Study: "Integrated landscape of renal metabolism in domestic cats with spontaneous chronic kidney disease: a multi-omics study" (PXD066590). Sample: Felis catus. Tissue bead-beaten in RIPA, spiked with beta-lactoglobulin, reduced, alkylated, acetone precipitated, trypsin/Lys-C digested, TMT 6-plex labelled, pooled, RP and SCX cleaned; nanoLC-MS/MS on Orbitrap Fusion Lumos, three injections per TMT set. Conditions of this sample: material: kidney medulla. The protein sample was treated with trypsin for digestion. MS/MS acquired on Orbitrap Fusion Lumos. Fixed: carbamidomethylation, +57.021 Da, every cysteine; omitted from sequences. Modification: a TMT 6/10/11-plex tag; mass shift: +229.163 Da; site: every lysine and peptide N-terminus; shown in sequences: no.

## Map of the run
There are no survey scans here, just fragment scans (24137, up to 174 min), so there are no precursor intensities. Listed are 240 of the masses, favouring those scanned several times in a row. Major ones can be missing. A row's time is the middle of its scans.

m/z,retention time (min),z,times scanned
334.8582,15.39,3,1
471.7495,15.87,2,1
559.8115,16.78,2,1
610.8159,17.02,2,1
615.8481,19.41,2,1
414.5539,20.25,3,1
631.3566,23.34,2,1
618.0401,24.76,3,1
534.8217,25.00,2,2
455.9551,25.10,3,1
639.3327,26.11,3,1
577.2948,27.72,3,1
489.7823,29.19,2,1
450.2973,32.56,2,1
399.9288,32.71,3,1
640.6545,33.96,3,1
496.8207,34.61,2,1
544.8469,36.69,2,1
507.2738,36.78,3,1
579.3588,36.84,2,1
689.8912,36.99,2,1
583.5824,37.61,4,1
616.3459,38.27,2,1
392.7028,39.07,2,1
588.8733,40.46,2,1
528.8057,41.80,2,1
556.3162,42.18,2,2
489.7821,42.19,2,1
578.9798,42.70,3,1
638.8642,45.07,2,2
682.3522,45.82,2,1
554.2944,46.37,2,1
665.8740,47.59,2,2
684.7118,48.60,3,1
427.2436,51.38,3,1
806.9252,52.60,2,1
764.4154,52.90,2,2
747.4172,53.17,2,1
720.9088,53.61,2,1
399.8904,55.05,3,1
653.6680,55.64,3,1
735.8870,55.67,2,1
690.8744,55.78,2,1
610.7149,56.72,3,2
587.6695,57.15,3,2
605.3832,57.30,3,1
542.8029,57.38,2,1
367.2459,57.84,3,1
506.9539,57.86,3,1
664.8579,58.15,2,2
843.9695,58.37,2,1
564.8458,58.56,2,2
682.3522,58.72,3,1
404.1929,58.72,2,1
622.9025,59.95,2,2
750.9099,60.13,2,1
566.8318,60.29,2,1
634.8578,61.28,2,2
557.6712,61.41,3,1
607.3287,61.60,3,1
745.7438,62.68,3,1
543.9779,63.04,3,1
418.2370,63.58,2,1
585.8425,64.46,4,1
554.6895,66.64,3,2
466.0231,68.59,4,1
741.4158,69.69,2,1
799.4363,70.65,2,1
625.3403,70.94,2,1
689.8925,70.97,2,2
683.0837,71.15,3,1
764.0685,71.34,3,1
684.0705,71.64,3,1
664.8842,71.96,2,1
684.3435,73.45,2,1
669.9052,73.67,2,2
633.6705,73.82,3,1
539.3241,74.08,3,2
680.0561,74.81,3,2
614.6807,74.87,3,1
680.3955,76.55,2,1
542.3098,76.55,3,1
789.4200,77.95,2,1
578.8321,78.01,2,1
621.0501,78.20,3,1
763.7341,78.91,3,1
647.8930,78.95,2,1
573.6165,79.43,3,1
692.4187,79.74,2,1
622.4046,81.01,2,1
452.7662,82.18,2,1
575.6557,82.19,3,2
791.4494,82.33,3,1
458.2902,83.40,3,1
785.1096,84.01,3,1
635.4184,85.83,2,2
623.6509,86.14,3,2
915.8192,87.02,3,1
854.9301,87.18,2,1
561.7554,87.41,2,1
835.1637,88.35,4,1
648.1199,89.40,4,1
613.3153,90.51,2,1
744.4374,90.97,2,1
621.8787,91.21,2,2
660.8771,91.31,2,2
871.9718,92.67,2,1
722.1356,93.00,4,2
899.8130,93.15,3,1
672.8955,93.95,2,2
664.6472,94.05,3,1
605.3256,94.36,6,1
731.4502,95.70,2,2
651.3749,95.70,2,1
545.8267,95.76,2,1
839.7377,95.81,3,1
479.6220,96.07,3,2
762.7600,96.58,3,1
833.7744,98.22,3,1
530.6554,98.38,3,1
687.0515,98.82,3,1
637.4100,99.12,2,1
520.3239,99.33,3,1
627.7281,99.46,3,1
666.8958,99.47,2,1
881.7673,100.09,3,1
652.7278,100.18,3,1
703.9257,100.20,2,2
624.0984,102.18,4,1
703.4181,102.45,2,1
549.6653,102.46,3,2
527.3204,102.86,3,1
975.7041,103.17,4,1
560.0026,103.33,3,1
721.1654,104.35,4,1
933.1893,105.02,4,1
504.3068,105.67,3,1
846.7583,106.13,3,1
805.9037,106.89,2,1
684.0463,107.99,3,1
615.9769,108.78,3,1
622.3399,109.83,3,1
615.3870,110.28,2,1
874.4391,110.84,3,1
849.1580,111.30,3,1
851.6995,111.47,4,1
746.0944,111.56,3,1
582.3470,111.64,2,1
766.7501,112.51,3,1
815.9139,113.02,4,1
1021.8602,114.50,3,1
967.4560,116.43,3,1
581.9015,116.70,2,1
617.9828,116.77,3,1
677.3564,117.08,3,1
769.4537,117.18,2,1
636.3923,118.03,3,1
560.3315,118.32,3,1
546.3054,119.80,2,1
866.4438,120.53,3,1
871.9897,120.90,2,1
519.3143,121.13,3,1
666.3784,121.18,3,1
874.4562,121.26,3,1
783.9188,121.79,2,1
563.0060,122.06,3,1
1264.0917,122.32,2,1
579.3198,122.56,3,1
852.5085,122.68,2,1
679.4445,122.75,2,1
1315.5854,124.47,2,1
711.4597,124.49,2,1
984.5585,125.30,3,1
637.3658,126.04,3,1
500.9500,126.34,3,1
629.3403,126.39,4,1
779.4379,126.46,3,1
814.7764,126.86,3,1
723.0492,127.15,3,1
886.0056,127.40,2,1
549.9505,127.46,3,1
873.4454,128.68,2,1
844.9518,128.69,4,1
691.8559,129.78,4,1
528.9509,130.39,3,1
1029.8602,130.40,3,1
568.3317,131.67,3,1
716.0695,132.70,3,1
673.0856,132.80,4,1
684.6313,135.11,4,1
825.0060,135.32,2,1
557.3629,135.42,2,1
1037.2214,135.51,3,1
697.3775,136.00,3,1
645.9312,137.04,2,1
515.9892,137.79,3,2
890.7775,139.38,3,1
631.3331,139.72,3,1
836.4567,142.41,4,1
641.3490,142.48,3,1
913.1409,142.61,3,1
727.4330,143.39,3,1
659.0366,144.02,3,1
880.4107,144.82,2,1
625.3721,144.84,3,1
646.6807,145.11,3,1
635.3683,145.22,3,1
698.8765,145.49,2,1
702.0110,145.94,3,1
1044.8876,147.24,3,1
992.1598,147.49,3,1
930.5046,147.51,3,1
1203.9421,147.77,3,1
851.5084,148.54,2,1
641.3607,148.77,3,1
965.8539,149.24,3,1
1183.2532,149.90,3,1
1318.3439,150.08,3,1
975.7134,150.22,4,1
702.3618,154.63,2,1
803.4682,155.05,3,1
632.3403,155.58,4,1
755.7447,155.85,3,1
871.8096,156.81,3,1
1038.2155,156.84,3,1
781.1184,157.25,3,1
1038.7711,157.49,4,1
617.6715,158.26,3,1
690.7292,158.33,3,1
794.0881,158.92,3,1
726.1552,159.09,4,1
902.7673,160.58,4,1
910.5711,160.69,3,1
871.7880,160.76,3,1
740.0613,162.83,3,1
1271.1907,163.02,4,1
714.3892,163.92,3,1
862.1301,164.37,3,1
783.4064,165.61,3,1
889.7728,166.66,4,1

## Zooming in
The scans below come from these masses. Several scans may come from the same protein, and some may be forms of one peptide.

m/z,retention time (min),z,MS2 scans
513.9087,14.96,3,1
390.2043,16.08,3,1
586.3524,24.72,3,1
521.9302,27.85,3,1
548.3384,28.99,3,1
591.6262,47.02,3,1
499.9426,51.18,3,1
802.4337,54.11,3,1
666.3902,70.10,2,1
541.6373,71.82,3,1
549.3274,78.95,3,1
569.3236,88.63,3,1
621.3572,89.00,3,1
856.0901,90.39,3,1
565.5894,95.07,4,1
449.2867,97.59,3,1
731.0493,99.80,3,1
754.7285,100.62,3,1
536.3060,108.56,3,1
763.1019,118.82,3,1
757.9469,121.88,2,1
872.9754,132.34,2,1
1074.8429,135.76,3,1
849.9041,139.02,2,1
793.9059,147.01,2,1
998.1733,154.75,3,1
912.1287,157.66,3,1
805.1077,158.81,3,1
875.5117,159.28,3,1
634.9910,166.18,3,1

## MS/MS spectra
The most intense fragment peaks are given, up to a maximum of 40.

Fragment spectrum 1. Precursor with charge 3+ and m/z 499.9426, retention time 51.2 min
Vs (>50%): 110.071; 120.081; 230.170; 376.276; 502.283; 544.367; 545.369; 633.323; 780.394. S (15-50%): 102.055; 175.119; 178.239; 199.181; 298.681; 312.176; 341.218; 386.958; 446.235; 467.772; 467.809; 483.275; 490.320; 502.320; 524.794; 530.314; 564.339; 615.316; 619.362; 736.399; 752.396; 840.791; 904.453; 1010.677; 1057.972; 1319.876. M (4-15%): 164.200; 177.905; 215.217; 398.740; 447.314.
Ranked matches:
#1 GQSMFVENK | confident, 99%
Peaks accounted for: y1 = 376.28, y2 = 490.32, y3 = 619.36, b3 = 502.28, b4 = 633.32, b5 = 780.39, b4-H2O = 615.32, a5 = 752.40, imm. E = 102.06, imm. F = 120.08, cleaved tag = 230.17

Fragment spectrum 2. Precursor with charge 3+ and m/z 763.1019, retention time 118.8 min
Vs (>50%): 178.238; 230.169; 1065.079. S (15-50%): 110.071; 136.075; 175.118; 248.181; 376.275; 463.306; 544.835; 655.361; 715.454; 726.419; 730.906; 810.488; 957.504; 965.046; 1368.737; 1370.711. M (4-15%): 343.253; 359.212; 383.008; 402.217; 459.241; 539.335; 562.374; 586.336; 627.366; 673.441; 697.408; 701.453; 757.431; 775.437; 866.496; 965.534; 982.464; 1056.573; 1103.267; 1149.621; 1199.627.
Ranked matches:
#1 EVQLEELEAGRELVSK | fairly confident, 90%
Peaks accounted for: y1 = 376.28, y2 = 463.31, y3 = 562.37, y8^2+ = 544.84, y15^2+ = 965.05, b1 = 359.21, b3 = 586.34, b6 = 957.50, b8 = 1199.63, p-NH3^3+ = 757.43, cleaved tag = 230.17

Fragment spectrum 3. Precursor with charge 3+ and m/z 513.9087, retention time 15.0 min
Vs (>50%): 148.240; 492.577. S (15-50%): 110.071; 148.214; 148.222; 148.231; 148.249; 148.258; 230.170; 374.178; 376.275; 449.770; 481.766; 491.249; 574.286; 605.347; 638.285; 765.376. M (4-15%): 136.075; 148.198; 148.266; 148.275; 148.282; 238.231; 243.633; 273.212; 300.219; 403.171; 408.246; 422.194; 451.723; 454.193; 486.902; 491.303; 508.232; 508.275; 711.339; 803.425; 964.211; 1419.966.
Ranked matches:
#1 CTM(ox)HCNDK | confident, 99%
Peaks accounted for: y1 = 376.28, y2 = 491.30, y3 = 605.35, y4 = 765.38, y5^2+ = 451.72, b2 = 491.25, b3 = 638.29, b3-CH4SO = 574.29, p-CH4SO^3+ = 492.58, p-NH3^3+ = 508.23, imm. H = 110.07, cleaved tag = 230.17

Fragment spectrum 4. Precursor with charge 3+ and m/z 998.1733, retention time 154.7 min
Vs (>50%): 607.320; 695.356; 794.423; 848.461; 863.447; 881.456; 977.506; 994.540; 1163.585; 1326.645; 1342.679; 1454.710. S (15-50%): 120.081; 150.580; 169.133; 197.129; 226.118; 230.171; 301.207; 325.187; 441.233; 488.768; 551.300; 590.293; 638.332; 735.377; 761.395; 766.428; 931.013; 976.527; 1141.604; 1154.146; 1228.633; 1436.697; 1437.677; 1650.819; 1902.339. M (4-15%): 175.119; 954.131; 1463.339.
Ranked matches:
#1 ASYSGVSLFSNPVQYWEIQPSTFR | confident, 99%
Peaks accounted for: y1 = 175.12, y5 = 607.32, y6 = 735.38, y7 = 848.46, y8 = 977.51, y9 = 1163.59, y10 = 1326.65, y11 = 1454.71, y13 = 1650.82, b1 = 301.21, b3 = 551.30, b4 = 638.33, b5 = 695.36, b6 = 794.42, b7 = 881.46, b8 = 994.54, b9 = 1141.60, b10 = 1228.63, b11 = 1342.68, y5-NH3 = 590.29, y11-H2O = 1436.70, y11-NH3 = 1437.68, b7-H2O = 863.45, b8-H2O = 976.53, a6 = 766.43, internal PV-CO = 169.13, internal PV = 197.13, internal QP = 226.12, internal PVQ = 325.19, imm. F = 120.08, cleaved tag = 230.17

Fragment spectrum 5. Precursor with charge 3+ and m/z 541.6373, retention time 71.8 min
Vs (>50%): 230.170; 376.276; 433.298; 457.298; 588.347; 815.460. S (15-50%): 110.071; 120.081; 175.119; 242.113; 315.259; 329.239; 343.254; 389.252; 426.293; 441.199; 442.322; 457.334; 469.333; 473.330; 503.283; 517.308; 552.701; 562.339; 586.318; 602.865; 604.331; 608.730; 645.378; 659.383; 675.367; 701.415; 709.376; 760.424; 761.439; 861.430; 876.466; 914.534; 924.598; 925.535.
Ranked matches:
#1 VQPFNVM(ox)EGK | confident, 99%
Peaks accounted for: y1 = 376.28, y2 = 433.30, y3 = 562.34, y4 = 709.38, b1 = 329.24, b2 = 457.30, b4 = 701.42, b5 = 815.46, b6 = 914.53, y4-CH4SO = 645.38, imm. F = 120.08, cleaved tag = 230.17

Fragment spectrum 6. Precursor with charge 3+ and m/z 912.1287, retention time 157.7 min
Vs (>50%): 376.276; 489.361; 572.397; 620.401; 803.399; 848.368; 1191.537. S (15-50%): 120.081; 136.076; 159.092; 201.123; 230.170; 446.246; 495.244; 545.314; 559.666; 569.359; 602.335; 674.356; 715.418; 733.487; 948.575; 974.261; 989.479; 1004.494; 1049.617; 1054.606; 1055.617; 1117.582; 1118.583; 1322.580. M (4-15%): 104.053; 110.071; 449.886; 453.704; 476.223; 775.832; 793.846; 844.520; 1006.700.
Ranked matches:
#1 SEVEEWSDMYTVTSQLMLK | confident, 99%
Peaks accounted for: y1 = 376.28, y2 = 489.36, y3 = 620.40, y4 = 733.49, y6 = 948.58, y7 = 1049.62, b2 = 446.25, b3 = 545.31, b4 = 674.36, b5 = 803.40, b6 = 989.48, b8 = 1191.54, b9 = 1322.58, y5-NH3 = 844.52, internal TV = 201.12, imm. M = 104.05, imm. Y = 136.08, imm. W = 159.09, cleaved tag = 230.17

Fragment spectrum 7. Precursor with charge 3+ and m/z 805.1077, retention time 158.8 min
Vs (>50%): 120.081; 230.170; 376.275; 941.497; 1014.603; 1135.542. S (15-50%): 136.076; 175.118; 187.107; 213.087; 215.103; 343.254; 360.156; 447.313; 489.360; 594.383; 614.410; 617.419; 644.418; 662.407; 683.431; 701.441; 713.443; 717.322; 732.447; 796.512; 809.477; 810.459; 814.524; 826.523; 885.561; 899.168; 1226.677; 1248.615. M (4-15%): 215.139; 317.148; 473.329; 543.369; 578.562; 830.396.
Ranked matches:
#1 SLLASLAEPDFVMTDFAK | confident, 99%
Peaks accounted for: y1 = 376.28, y2 = 447.31, y3 = 594.38, y5 = 810.46, y6 = 941.50, b3 = 543.37, b4 = 614.41, b5 = 701.44, b6 = 814.52, b7 = 885.56, b8 = 1014.60, b10 = 1226.68, b5-H2O = 683.43, b6-H2O = 796.51, internal PD = 213.09, internal PDF = 360.16, imm. F = 120.08, cleaved tag = 230.17

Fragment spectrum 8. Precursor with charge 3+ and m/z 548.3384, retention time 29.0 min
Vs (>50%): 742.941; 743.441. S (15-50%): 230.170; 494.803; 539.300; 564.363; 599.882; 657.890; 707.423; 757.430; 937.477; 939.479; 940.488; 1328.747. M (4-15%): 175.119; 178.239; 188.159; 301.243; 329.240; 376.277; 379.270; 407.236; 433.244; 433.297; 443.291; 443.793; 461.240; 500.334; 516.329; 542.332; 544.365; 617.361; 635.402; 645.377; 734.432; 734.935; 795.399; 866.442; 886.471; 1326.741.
Ranked matches:
#1 VAKELQAAQAR | confident, 99%
Peaks accounted for: y1 = 175.12, y7 = 757.43, y8 = 886.47, y10^2+ = 657.89, b1 = 329.24, b3^2+ = 379.27, b4^2+ = 443.79, b5^2+ = 500.33, b6^2+ = 564.36, b7^2+ = 599.88, b8^2+ = 635.40, a1 = 301.24, p-H2O^3+ = 542.33, cleaved tag = 230.17

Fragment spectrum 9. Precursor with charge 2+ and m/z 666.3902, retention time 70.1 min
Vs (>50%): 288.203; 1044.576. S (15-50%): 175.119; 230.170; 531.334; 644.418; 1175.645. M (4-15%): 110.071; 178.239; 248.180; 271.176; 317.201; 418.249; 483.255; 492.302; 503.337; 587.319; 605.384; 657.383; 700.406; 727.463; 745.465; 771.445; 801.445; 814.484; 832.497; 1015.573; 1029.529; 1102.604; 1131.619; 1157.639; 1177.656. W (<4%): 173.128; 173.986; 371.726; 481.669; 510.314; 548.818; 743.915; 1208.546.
Ranked matches:
#1 STILTSPDLR | confident, 99%
Peaks accounted for: y1 = 175.12, y2 = 288.20, y5 = 587.32, y7 = 801.45, y9 = 1015.57, b1 = 317.20, b2 = 418.25, b3 = 531.33, b4 = 644.42, b5 = 745.47, b6 = 832.50, b8 = 1044.58, y2-NH3 = 271.18, y4-NH3 = 483.26, b6-H2O = 814.48, a3 = 503.34, p-H2O^2+ = 657.38, cleaved tag = 230.17

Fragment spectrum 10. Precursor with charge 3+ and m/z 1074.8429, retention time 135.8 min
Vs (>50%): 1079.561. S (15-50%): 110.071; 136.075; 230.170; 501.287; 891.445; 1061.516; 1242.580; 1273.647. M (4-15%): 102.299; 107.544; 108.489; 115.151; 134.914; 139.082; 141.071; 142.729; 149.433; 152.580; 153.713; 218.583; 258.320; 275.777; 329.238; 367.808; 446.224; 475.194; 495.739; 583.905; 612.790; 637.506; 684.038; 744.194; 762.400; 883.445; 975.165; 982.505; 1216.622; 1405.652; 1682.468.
Ranked matches:
#1 VGDFNESTYYMEGNLGHPVFQTQFGR | fairly confident, 90%
Peaks accounted for: y7 = 883.45, y8 = 982.51, y9 = 1079.56, y10 = 1216.62, y11 = 1273.65, b1 = 329.24, b3 = 501.29, b5 = 762.40, b6 = 891.45, b9 = 1242.58, b10 = 1405.65, b8-H2O = 1061.52, imm. H = 110.07, imm. Y = 136.08, cleaved tag = 230.17

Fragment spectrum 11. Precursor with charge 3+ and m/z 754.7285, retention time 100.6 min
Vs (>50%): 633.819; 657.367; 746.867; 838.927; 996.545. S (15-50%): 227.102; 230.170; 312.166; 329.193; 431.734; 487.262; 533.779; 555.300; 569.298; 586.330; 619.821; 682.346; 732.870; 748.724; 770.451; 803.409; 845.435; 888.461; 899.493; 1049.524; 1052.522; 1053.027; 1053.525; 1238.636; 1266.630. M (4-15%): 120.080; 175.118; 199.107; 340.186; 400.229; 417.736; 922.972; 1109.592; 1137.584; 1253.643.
Ranked matches:
#1 AFREEFGAEPELAVSAPGR | confident, 99%
Peaks accounted for: y1 = 175.12, y3 = 329.19, y4 = 400.23, y5 = 487.26, y6 = 586.33, y7 = 657.37, y8 = 770.45, y9 = 899.49, y10 = 996.55, y13 = 1253.64, b5^2+ = 431.73, b7^2+ = 533.78, b8 = 1137.58, b8^2+ = 569.30, b9 = 1266.63, b9^2+ = 633.82, b10^2+ = 682.35, b11^2+ = 746.87, b12^2+ = 803.41, b13^2+ = 838.93, b14^2+ = 888.46, y3-NH3 = 312.17, b5-NH3 = 845.44, b7-NH3 = 1049.52, b15-H2O^2+ = 922.97, a8 = 1109.59, a9 = 1238.64, p-H2O^3+ = 748.72, internal EP-CO = 199.11, internal EP = 227.10, internal PEL = 340.19, imm. F = 120.08, cleaved tag = 230.17

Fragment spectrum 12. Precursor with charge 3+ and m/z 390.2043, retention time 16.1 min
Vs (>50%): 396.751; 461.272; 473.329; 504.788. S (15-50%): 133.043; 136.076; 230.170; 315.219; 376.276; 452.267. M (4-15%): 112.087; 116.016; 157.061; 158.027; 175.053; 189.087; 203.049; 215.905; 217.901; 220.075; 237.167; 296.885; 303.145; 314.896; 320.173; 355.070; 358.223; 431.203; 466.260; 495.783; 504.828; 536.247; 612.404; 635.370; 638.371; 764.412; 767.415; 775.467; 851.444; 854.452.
Ranked matches: unknown

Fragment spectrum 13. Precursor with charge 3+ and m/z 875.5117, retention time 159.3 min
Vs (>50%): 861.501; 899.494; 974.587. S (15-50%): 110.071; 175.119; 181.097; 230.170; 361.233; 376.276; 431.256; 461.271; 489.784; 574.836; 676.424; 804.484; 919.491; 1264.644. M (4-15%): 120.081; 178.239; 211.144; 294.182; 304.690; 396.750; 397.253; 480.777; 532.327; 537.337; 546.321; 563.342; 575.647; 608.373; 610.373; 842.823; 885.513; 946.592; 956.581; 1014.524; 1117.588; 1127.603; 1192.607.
Ranked matches:
#1 LYGIQGIPTLIVLDPQGEVITR | fairly confident, 90%
Peaks accounted for: y1 = 175.12, y8 = 899.49, y9 = 1014.52, y10 = 1127.60, b3 = 563.34, b4 = 676.42, b5 = 804.48, b6 = 861.50, b7 = 974.59, b7-H2O = 956.58, a7 = 946.59, internal IP = 211.14, cleaved tag = 230.17

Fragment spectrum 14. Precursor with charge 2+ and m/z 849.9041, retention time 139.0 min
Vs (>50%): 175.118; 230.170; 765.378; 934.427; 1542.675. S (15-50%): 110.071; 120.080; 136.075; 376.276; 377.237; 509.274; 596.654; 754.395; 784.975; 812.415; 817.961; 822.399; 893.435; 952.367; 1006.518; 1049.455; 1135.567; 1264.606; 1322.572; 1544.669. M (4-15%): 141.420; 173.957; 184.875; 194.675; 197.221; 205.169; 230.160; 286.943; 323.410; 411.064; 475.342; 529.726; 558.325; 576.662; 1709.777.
Ranked matches:
#1 FCLDGALEEMER | confident, 99%
Peaks accounted for: y1 = 175.12, y8 = 934.43, y9 = 1049.46, y11 = 1322.57, b1 = 377.24, b4 = 765.38, b5 = 822.40, b6 = 893.44, b7 = 1006.52, b8 = 1135.57, b9 = 1264.61, a2 = 509.27, imm. F = 120.08, cleaved tag = 230.17

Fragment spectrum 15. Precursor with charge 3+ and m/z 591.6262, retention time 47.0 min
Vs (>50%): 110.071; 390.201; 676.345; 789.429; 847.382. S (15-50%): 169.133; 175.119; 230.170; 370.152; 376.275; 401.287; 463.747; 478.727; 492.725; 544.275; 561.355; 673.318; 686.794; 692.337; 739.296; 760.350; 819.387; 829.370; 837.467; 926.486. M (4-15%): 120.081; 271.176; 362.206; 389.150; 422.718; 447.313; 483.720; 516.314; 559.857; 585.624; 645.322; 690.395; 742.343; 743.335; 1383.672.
Ranked matches:
#1 CPGESSHICDLIR | confident, 99%
Peaks accounted for: y1 = 175.12, y3 = 401.29, y4 = 516.31, y5 = 676.35, y6 = 789.43, y7 = 926.49, y7^2+ = 463.75, y12 = 1383.67, y12^2+ = 692.34, b1 = 390.20, b3 = 544.28, b4 = 673.32, b5 = 760.35, b6 = 847.38, b7^2+ = 492.73, b10^2+ = 686.79, b11^2+ = 743.34, y2-NH3 = 271.18, b5-H2O = 742.34, b6-H2O = 829.37, b7-H2O^2+ = 483.72, a1 = 362.21, a4 = 645.32, a6 = 819.39, p-H2O^3+ = 585.62, internal ICD = 389.15, imm. H = 110.07, cleaved tag = 230.17

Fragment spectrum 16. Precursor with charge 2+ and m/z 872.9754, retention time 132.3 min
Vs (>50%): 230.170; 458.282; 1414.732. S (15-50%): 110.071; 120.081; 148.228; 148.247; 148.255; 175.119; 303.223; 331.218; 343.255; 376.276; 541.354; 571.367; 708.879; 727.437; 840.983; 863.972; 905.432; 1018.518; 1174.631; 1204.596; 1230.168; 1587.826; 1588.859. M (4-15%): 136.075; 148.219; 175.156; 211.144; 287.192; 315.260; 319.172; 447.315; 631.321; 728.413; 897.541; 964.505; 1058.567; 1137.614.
Ranked matches:
#1 TPLWIGLASEEGSR | confident, 99%
Peaks accounted for: y1 = 175.12, y3 = 319.17, y9 = 905.43, y10 = 1018.52, y11 = 1204.60, y13 = 1414.73, b1 = 331.22, b3 = 541.35, b4 = 727.44, b6 = 897.54, a1 = 303.22, p-H2O^2+ = 863.97, cleaved tag = 230.17

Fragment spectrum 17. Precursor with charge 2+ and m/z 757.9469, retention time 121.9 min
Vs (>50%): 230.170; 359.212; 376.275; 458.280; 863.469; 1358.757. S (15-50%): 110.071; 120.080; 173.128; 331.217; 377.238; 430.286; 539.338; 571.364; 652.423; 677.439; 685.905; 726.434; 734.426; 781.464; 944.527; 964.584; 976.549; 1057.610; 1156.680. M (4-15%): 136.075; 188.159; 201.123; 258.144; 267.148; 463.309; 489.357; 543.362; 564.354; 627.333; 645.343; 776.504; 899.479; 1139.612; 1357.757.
Ranked matches:
#1 EVLYELYK | confident, 99%
Peaks accounted for: y1 = 376.28, y2 = 539.34, y3 = 652.42, y4 = 781.46, y5 = 944.53, y6 = 1057.61, y7 = 1156.68, b1 = 359.21, b2 = 458.28, b3 = 571.36, b4 = 734.43, b5 = 863.47, b6 = 976.55, b7 = 1139.61, a1 = 331.22, a2 = 430.29, imm. Y = 136.08, cleaved tag = 230.17

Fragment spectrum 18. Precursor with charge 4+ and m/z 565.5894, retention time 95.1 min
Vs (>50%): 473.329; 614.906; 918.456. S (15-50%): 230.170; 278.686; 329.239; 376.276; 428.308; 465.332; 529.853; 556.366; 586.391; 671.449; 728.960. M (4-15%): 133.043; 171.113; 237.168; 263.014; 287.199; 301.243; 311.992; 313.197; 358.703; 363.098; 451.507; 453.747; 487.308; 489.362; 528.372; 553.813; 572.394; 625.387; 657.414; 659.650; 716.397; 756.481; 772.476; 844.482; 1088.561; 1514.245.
Ranked matches:
#1 VVQCSDLGLEKVPK | confident, 99%
Peaks accounted for: y1 = 376.28, y2 = 473.33, y2^2+ = 237.17, y3 = 572.39, y4^2+ = 465.33, y5^2+ = 529.85, y6^2+ = 586.39, y7^2+ = 614.91, y8^2+ = 671.45, y9^2+ = 728.96, y10^2+ = 772.48, b1 = 329.24, b2 = 428.31, b3 = 556.37, b4 = 716.40, b6 = 918.46, b8 = 1088.56, b11^2+ = 844.48, a1 = 301.24, a3 = 528.37, internal LG = 171.11, internal CSD = 363.10, internal EK = 487.31, internal GLEK = 657.41, imm. C(cam) = 133.04, cleaved tag = 230.17

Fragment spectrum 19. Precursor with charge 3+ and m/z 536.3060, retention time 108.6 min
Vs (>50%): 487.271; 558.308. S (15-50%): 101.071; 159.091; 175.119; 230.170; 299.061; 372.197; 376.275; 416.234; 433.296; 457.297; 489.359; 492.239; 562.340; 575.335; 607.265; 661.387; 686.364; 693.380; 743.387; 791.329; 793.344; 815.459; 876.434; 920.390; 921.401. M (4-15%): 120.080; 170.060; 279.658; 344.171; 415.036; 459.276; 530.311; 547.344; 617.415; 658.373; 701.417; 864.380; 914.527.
Compared with scan 5, the neutral mass is about 15.99 Da lighter. The peaks in common include scan 5's b2, b4, b5, b6, y1, y2 and y3. Moved by the same mass: scan 5's y4 to 693.38.
Ranked matches:
#1 VQPFNVMEGK | confident, 99%
Peaks accounted for: y1 = 376.28, y2 = 433.30, y3 = 562.34, y4 = 693.38, b2 = 457.30, b4 = 701.42, b5 = 815.46, b6 = 914.53, imm. Q = 101.07, imm. F = 120.08, cleaved tag = 230.17

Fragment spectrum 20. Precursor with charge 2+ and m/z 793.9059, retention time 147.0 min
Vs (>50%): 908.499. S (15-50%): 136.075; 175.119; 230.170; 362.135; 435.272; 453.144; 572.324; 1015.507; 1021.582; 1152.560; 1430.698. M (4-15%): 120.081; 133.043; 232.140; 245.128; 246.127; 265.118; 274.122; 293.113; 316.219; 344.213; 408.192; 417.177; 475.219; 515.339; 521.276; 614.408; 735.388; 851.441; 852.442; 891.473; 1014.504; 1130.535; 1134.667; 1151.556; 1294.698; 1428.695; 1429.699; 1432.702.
Ranked matches:
#1 NLDYPFGDFLR as its M+1 isotope | leaning, 75%
Peaks accounted for: y1 = 175.12, y3 = 435.27, y7 = 851.44, y8 = 1014.50, b1 = 344.21, b3 = 572.32, b4 = 735.39, b8 = 1151.56, a1 = 316.22, internal YPF = 408.19, internal PFGD = 417.18, imm. F = 120.08, imm. Y = 136.08, cleaved tag = 230.17, y7 13C = 852.44, y8 13C = 1015.51, b8 13C = 1152.56

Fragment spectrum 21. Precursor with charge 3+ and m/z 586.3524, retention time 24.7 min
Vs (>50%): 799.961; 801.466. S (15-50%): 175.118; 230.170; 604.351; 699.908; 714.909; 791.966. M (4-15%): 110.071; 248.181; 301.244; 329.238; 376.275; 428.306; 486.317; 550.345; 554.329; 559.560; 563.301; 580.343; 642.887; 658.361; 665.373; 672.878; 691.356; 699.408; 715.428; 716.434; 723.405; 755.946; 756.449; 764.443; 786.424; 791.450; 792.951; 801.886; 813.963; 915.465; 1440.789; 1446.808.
Ranked matches:
#1 VVGKEQGQNLAR | confident, 99%
Peaks accounted for: y1 = 175.12, y6 = 658.36, y7 = 786.42, y8 = 915.47, y10^2+ = 665.37, y11^2+ = 714.91, b1 = 329.24, b2 = 428.31, b5^2+ = 486.32, b6^2+ = 550.35, b8^2+ = 642.89, b9^2+ = 699.91, b10^2+ = 756.45, b11^2+ = 791.97, a1 = 301.24, p-H2O^3+ = 580.34, cleaved tag = 230.17

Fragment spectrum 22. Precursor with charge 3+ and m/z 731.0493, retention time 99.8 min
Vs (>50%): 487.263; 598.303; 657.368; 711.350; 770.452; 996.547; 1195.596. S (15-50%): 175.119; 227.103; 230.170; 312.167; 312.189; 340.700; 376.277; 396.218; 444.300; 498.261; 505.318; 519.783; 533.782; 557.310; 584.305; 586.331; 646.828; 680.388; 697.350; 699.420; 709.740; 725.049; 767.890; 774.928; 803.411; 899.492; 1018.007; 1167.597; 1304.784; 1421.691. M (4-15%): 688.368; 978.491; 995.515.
Relative to scan 11, this peptide measures about 71.04 Da lighter. The peaks in common include scan 11's y1, y5, y6, y7, y8, y9 and y10. Shifted by that mass, divided by the ion's charge: scan 11's b5^2+ to 396.22 (b4^2+ here), b7^2+ to 498.26 (b6^2+ here), b8^2+ to 533.78 (b7^2+ here), b9 to 1195.60 (b8 here), b9^2+ to 598.30 (b8^2+ here).
Ranked matches:
#1 FREEFGAEPELAVSAPGR | confident, 99%
Peaks accounted for: y1 = 175.12, y5 = 487.26, y6 = 586.33, y7 = 657.37, y8 = 770.45, y9 = 899.49, y10 = 996.55, b4^2+ = 396.22, b6 = 995.52, b6^2+ = 498.26, b7^2+ = 533.78, b8 = 1195.60, b8^2+ = 598.30, b9^2+ = 646.83, b10 = 1421.69, b10^2+ = 711.35, b11^2+ = 767.89, b12^2+ = 803.41, y3-NH3 = 312.17, b6-NH3 = 978.49, a8 = 1167.60, p-H2O^3+ = 725.05, internal EP = 227.10, cleaved tag = 230.17

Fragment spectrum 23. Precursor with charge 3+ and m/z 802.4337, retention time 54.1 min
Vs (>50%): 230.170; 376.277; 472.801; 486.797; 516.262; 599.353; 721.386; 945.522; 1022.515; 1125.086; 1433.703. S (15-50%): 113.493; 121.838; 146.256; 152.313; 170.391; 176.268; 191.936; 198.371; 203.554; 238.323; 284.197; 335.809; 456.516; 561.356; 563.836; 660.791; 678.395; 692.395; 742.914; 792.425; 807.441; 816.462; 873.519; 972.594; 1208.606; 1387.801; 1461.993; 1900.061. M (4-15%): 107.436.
Ranked matches:
#1 GNDKVPGAWTEACGQK | confident, 99%
Peaks accounted for: y1 = 376.28, y3 = 561.36, y4 = 721.39, y5 = 792.43, y7 = 1022.52, y8 = 1208.61, y11 = 1433.70, y13^2+ = 945.52, b3 = 516.26, b4 = 873.52, b5 = 972.59, b5^2+ = 486.80, b7^2+ = 563.84, b8^2+ = 599.35, b9^2+ = 692.40, b10^2+ = 742.91, b11^2+ = 807.44, cleaved tag = 230.17

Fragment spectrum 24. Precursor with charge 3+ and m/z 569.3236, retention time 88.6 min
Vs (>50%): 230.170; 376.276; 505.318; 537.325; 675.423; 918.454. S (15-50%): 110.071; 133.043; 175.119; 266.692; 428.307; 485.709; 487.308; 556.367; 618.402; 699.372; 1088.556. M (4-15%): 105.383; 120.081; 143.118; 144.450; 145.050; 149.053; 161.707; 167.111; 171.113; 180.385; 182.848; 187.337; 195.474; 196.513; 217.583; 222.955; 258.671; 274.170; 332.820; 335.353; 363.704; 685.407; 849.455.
Relative to scan 18, this peptide measures about 553.38 Da lighter. The peaks in common include that scan's b2, b3, b6, b8 and y1.
Ranked matches:
#1 VVQCSDLGLEK | confident, 99%
Peaks accounted for: y1 = 376.28, y2 = 505.32, y3 = 618.40, y4 = 675.42, b2 = 428.31, b3 = 556.37, b6 = 918.45, b8 = 1088.56, y2-H2O = 487.31, b4-NH3 = 699.37, internal LG-CO = 143.12, internal LG = 171.11, imm. C(cam) = 133.04, cleaved tag = 230.17

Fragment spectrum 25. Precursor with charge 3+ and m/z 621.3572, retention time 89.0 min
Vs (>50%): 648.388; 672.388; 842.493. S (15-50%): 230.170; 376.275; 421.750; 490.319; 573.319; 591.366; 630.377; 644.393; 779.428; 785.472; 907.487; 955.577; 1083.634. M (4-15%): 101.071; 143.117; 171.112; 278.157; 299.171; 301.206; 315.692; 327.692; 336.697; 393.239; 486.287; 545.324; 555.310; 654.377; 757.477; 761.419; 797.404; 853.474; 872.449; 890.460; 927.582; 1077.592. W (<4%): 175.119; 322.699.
Ranked matches:
#1 AGQSVIGLQMGTNK | confident, 99%
Peaks accounted for: y1 = 376.28, y2 = 490.32, y3 = 591.37, y4 = 648.39, y5 = 779.43, y6 = 907.49, y8 = 1077.59, b1 = 301.21, b3 = 486.29, b4 = 573.32, b5 = 672.39, b6 = 785.47, b7 = 842.49, b8 = 955.58, b9 = 1083.63, y4-H2O = 630.38, y4-H2O^2+ = 315.69, y5-H2O = 761.42, y6-NH3 = 890.46, b4-H2O = 555.31, b5-H2O = 654.38, a4 = 545.32, a5 = 644.39, a6 = 757.48, a8 = 927.58, internal IG-CO = 143.12, internal IG = 171.11, internal GLQ = 299.17, imm. Q = 101.07, cleaved tag = 230.17

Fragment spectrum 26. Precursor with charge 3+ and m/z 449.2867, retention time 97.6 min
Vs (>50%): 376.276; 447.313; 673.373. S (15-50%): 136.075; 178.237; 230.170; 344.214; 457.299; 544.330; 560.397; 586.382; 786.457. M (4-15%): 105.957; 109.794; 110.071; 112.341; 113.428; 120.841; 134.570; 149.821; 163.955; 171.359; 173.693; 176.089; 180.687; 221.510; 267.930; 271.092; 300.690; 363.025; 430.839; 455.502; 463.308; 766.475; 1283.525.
Ranked matches:
#1 NISEIIAK | confident, 99%
Peaks accounted for: y1 = 376.28, y2 = 447.31, y3 = 560.40, b1 = 344.21, b2 = 457.30, b3 = 544.33, b4 = 673.37, b5 = 786.46, cleaved tag = 230.17

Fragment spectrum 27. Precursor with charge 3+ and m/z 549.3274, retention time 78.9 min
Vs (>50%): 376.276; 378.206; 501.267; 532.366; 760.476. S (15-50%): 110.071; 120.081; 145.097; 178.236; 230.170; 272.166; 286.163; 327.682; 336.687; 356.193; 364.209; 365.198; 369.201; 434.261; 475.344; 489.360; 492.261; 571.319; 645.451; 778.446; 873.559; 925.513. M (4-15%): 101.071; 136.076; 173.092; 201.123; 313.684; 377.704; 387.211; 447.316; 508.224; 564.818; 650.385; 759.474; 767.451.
Ranked matches:
#1 GFHTTIDIGVK | confident, 99%
Peaks accounted for: y1 = 376.28, y2 = 475.34, y3 = 532.37, y4 = 645.45, y5 = 760.48, y6 = 873.56, b2 = 434.26, b3 = 571.32, b3^2+ = 286.16, b4^2+ = 336.69, b5^2+ = 387.21, b7^2+ = 501.27, b4-H2O^2+ = 327.68, b5-H2O^2+ = 378.21, b7-H2O^2+ = 492.26, imm. H = 110.07, imm. F = 120.08, cleaved tag = 230.17

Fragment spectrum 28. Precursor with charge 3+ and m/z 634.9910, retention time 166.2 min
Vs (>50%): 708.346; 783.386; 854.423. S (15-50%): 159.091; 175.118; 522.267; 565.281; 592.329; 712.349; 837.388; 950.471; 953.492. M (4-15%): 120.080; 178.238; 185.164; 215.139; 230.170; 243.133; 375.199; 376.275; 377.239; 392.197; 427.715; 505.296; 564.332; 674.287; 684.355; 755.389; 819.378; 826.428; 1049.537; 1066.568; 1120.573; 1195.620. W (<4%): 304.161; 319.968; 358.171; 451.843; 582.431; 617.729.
Ranked matches:
#1 GYDFAAVLEWFAER | confident, 99%
Peaks accounted for: y1 = 175.12, y2 = 304.16, y3 = 375.20, y4 = 522.27, y5 = 708.35, y6 = 837.39, y7 = 950.47, y8 = 1049.54, y9 = 1120.57, b3 = 565.28, b4 = 712.35, b5 = 783.39, b6 = 854.42, b7 = 953.49, b8 = 1066.57, b9 = 1195.62, y3-NH3 = 358.17, y6-H2O = 819.38, a4 = 684.36, a5 = 755.39, a6 = 826.43, internal LE-CO = 215.14, internal LE = 243.13, imm. F = 120.08, imm. W = 159.09, cleaved tag = 230.17

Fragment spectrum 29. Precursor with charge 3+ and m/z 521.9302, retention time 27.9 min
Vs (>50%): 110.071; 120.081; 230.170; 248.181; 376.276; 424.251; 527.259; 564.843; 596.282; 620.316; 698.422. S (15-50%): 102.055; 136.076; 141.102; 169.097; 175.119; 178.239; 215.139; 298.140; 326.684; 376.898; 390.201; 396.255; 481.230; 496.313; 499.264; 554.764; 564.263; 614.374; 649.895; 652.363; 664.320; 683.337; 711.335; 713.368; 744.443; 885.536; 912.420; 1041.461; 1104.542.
Ranked matches:
#1 GHVEYEPNFSR | confident, 99%
Peaks accounted for: y1 = 175.12, y5 = 620.32, y7 = 912.42, y8 = 1041.46, b2 = 424.25, b4 = 652.36, b4^2+ = 326.68, a2 = 396.26, imm. E = 102.06, imm. H = 110.07, imm. F = 120.08, imm. Y = 136.08, cleaved tag = 230.17

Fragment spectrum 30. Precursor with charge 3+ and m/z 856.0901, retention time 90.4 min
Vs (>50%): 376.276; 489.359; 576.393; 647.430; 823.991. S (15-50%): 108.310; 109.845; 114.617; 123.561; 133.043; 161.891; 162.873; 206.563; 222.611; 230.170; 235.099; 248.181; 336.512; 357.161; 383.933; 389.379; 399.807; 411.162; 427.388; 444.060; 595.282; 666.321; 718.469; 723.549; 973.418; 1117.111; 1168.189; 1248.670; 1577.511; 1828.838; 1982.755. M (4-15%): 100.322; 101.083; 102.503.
Ranked matches: unassigned

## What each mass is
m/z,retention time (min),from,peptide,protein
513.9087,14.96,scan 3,CTM(ox)HCNDK,FAM136A
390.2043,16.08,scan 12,unknown,-
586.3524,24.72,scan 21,VVGKEQGQNLAR,RAP1B
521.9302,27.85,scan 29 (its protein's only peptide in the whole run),GHVEYEPNFSR,GGT5 (rests on one peptide)
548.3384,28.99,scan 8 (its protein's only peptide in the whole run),VAKELQAAQAR,NOP53 (rests on one peptide)
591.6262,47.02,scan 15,CPGESSHICDLIR,PPT1
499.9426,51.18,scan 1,GQSMFVENK,GPRC5C
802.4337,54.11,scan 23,GNDKVPGAWTEACGQK,ALDH1L1
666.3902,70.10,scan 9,STILTSPDLR,GOT2
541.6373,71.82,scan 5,VQPFNVM(ox)EGK,LAMP2
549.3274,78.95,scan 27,GFHTTIDIGVK,CNN3
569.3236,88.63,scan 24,VVQCSDLGLEK,DCN
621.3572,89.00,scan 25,AGQSVIGLQMGTNK,CNN3
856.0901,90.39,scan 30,unknown,-
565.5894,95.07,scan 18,VVQCSDLGLEKVPK,DCN
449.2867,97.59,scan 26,NISEIIAK,ATP6V1C1
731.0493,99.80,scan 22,FREEFGAEPELAVSAPGR,GALK1
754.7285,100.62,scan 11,AFREEFGAEPELAVSAPGR,GALK1
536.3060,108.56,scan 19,VQPFNVMEGK,LAMP2
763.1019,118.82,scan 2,EVQLEELEAGRELVSK,GALK1
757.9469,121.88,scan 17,EVLYELYK,ATP6V1C1
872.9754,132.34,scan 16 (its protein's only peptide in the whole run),TPLWIGLASEEGSR,MRC2 (rests on one peptide)
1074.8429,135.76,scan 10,VGDFNESTYYMEGNLGHPVFQTQFGR,UPB1
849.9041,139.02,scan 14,FCLDGALEEMER,NUDT19
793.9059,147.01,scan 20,NLDYPFGDFLR as its M+1 isotope (uncertain),"NAAA, if the peptide is right"
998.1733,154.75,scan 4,ASYSGVSLFSNPVQYWEIQPSTFR,DCN
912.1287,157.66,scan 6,SEVEEWSDMYTVTSQLMLK,CADM1
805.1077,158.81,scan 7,SLLASLAEPDFVMTDFAK,UBA1
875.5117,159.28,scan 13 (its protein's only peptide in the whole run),LYGIQGIPTLIVLDPQGEVITR,NXN (rests on one peptide)
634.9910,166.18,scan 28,GYDFAAVLEWFAER,MAP4K2

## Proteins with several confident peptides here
- Scans 2, 11 and 22: 3 peptides of Galactokinase 1 (GALK1, A0ABI8ADP9). These scans cover residues 172-190 and 410-425 of its 604 residues.
- Scans 4, 18 and 24: 3 peptides of Decorin (DCN, A0ABI7XAI6). These scans cover residues 65-78 and 323-346 of its 360 residues.
- Scans 17 and 26: 2 peptides of V-type proton ATPase subunit C (ATP6V1C1, A0ABI7Y5Y2). These scans cover residues 120-127 and 333-340 of its 439 residues.
- Scans 25 and 27: 2 peptides of Calponin (CNN3, A0ABI7Y7Y3). These scans cover residues 196-206 and 222-235 of its 392 residues.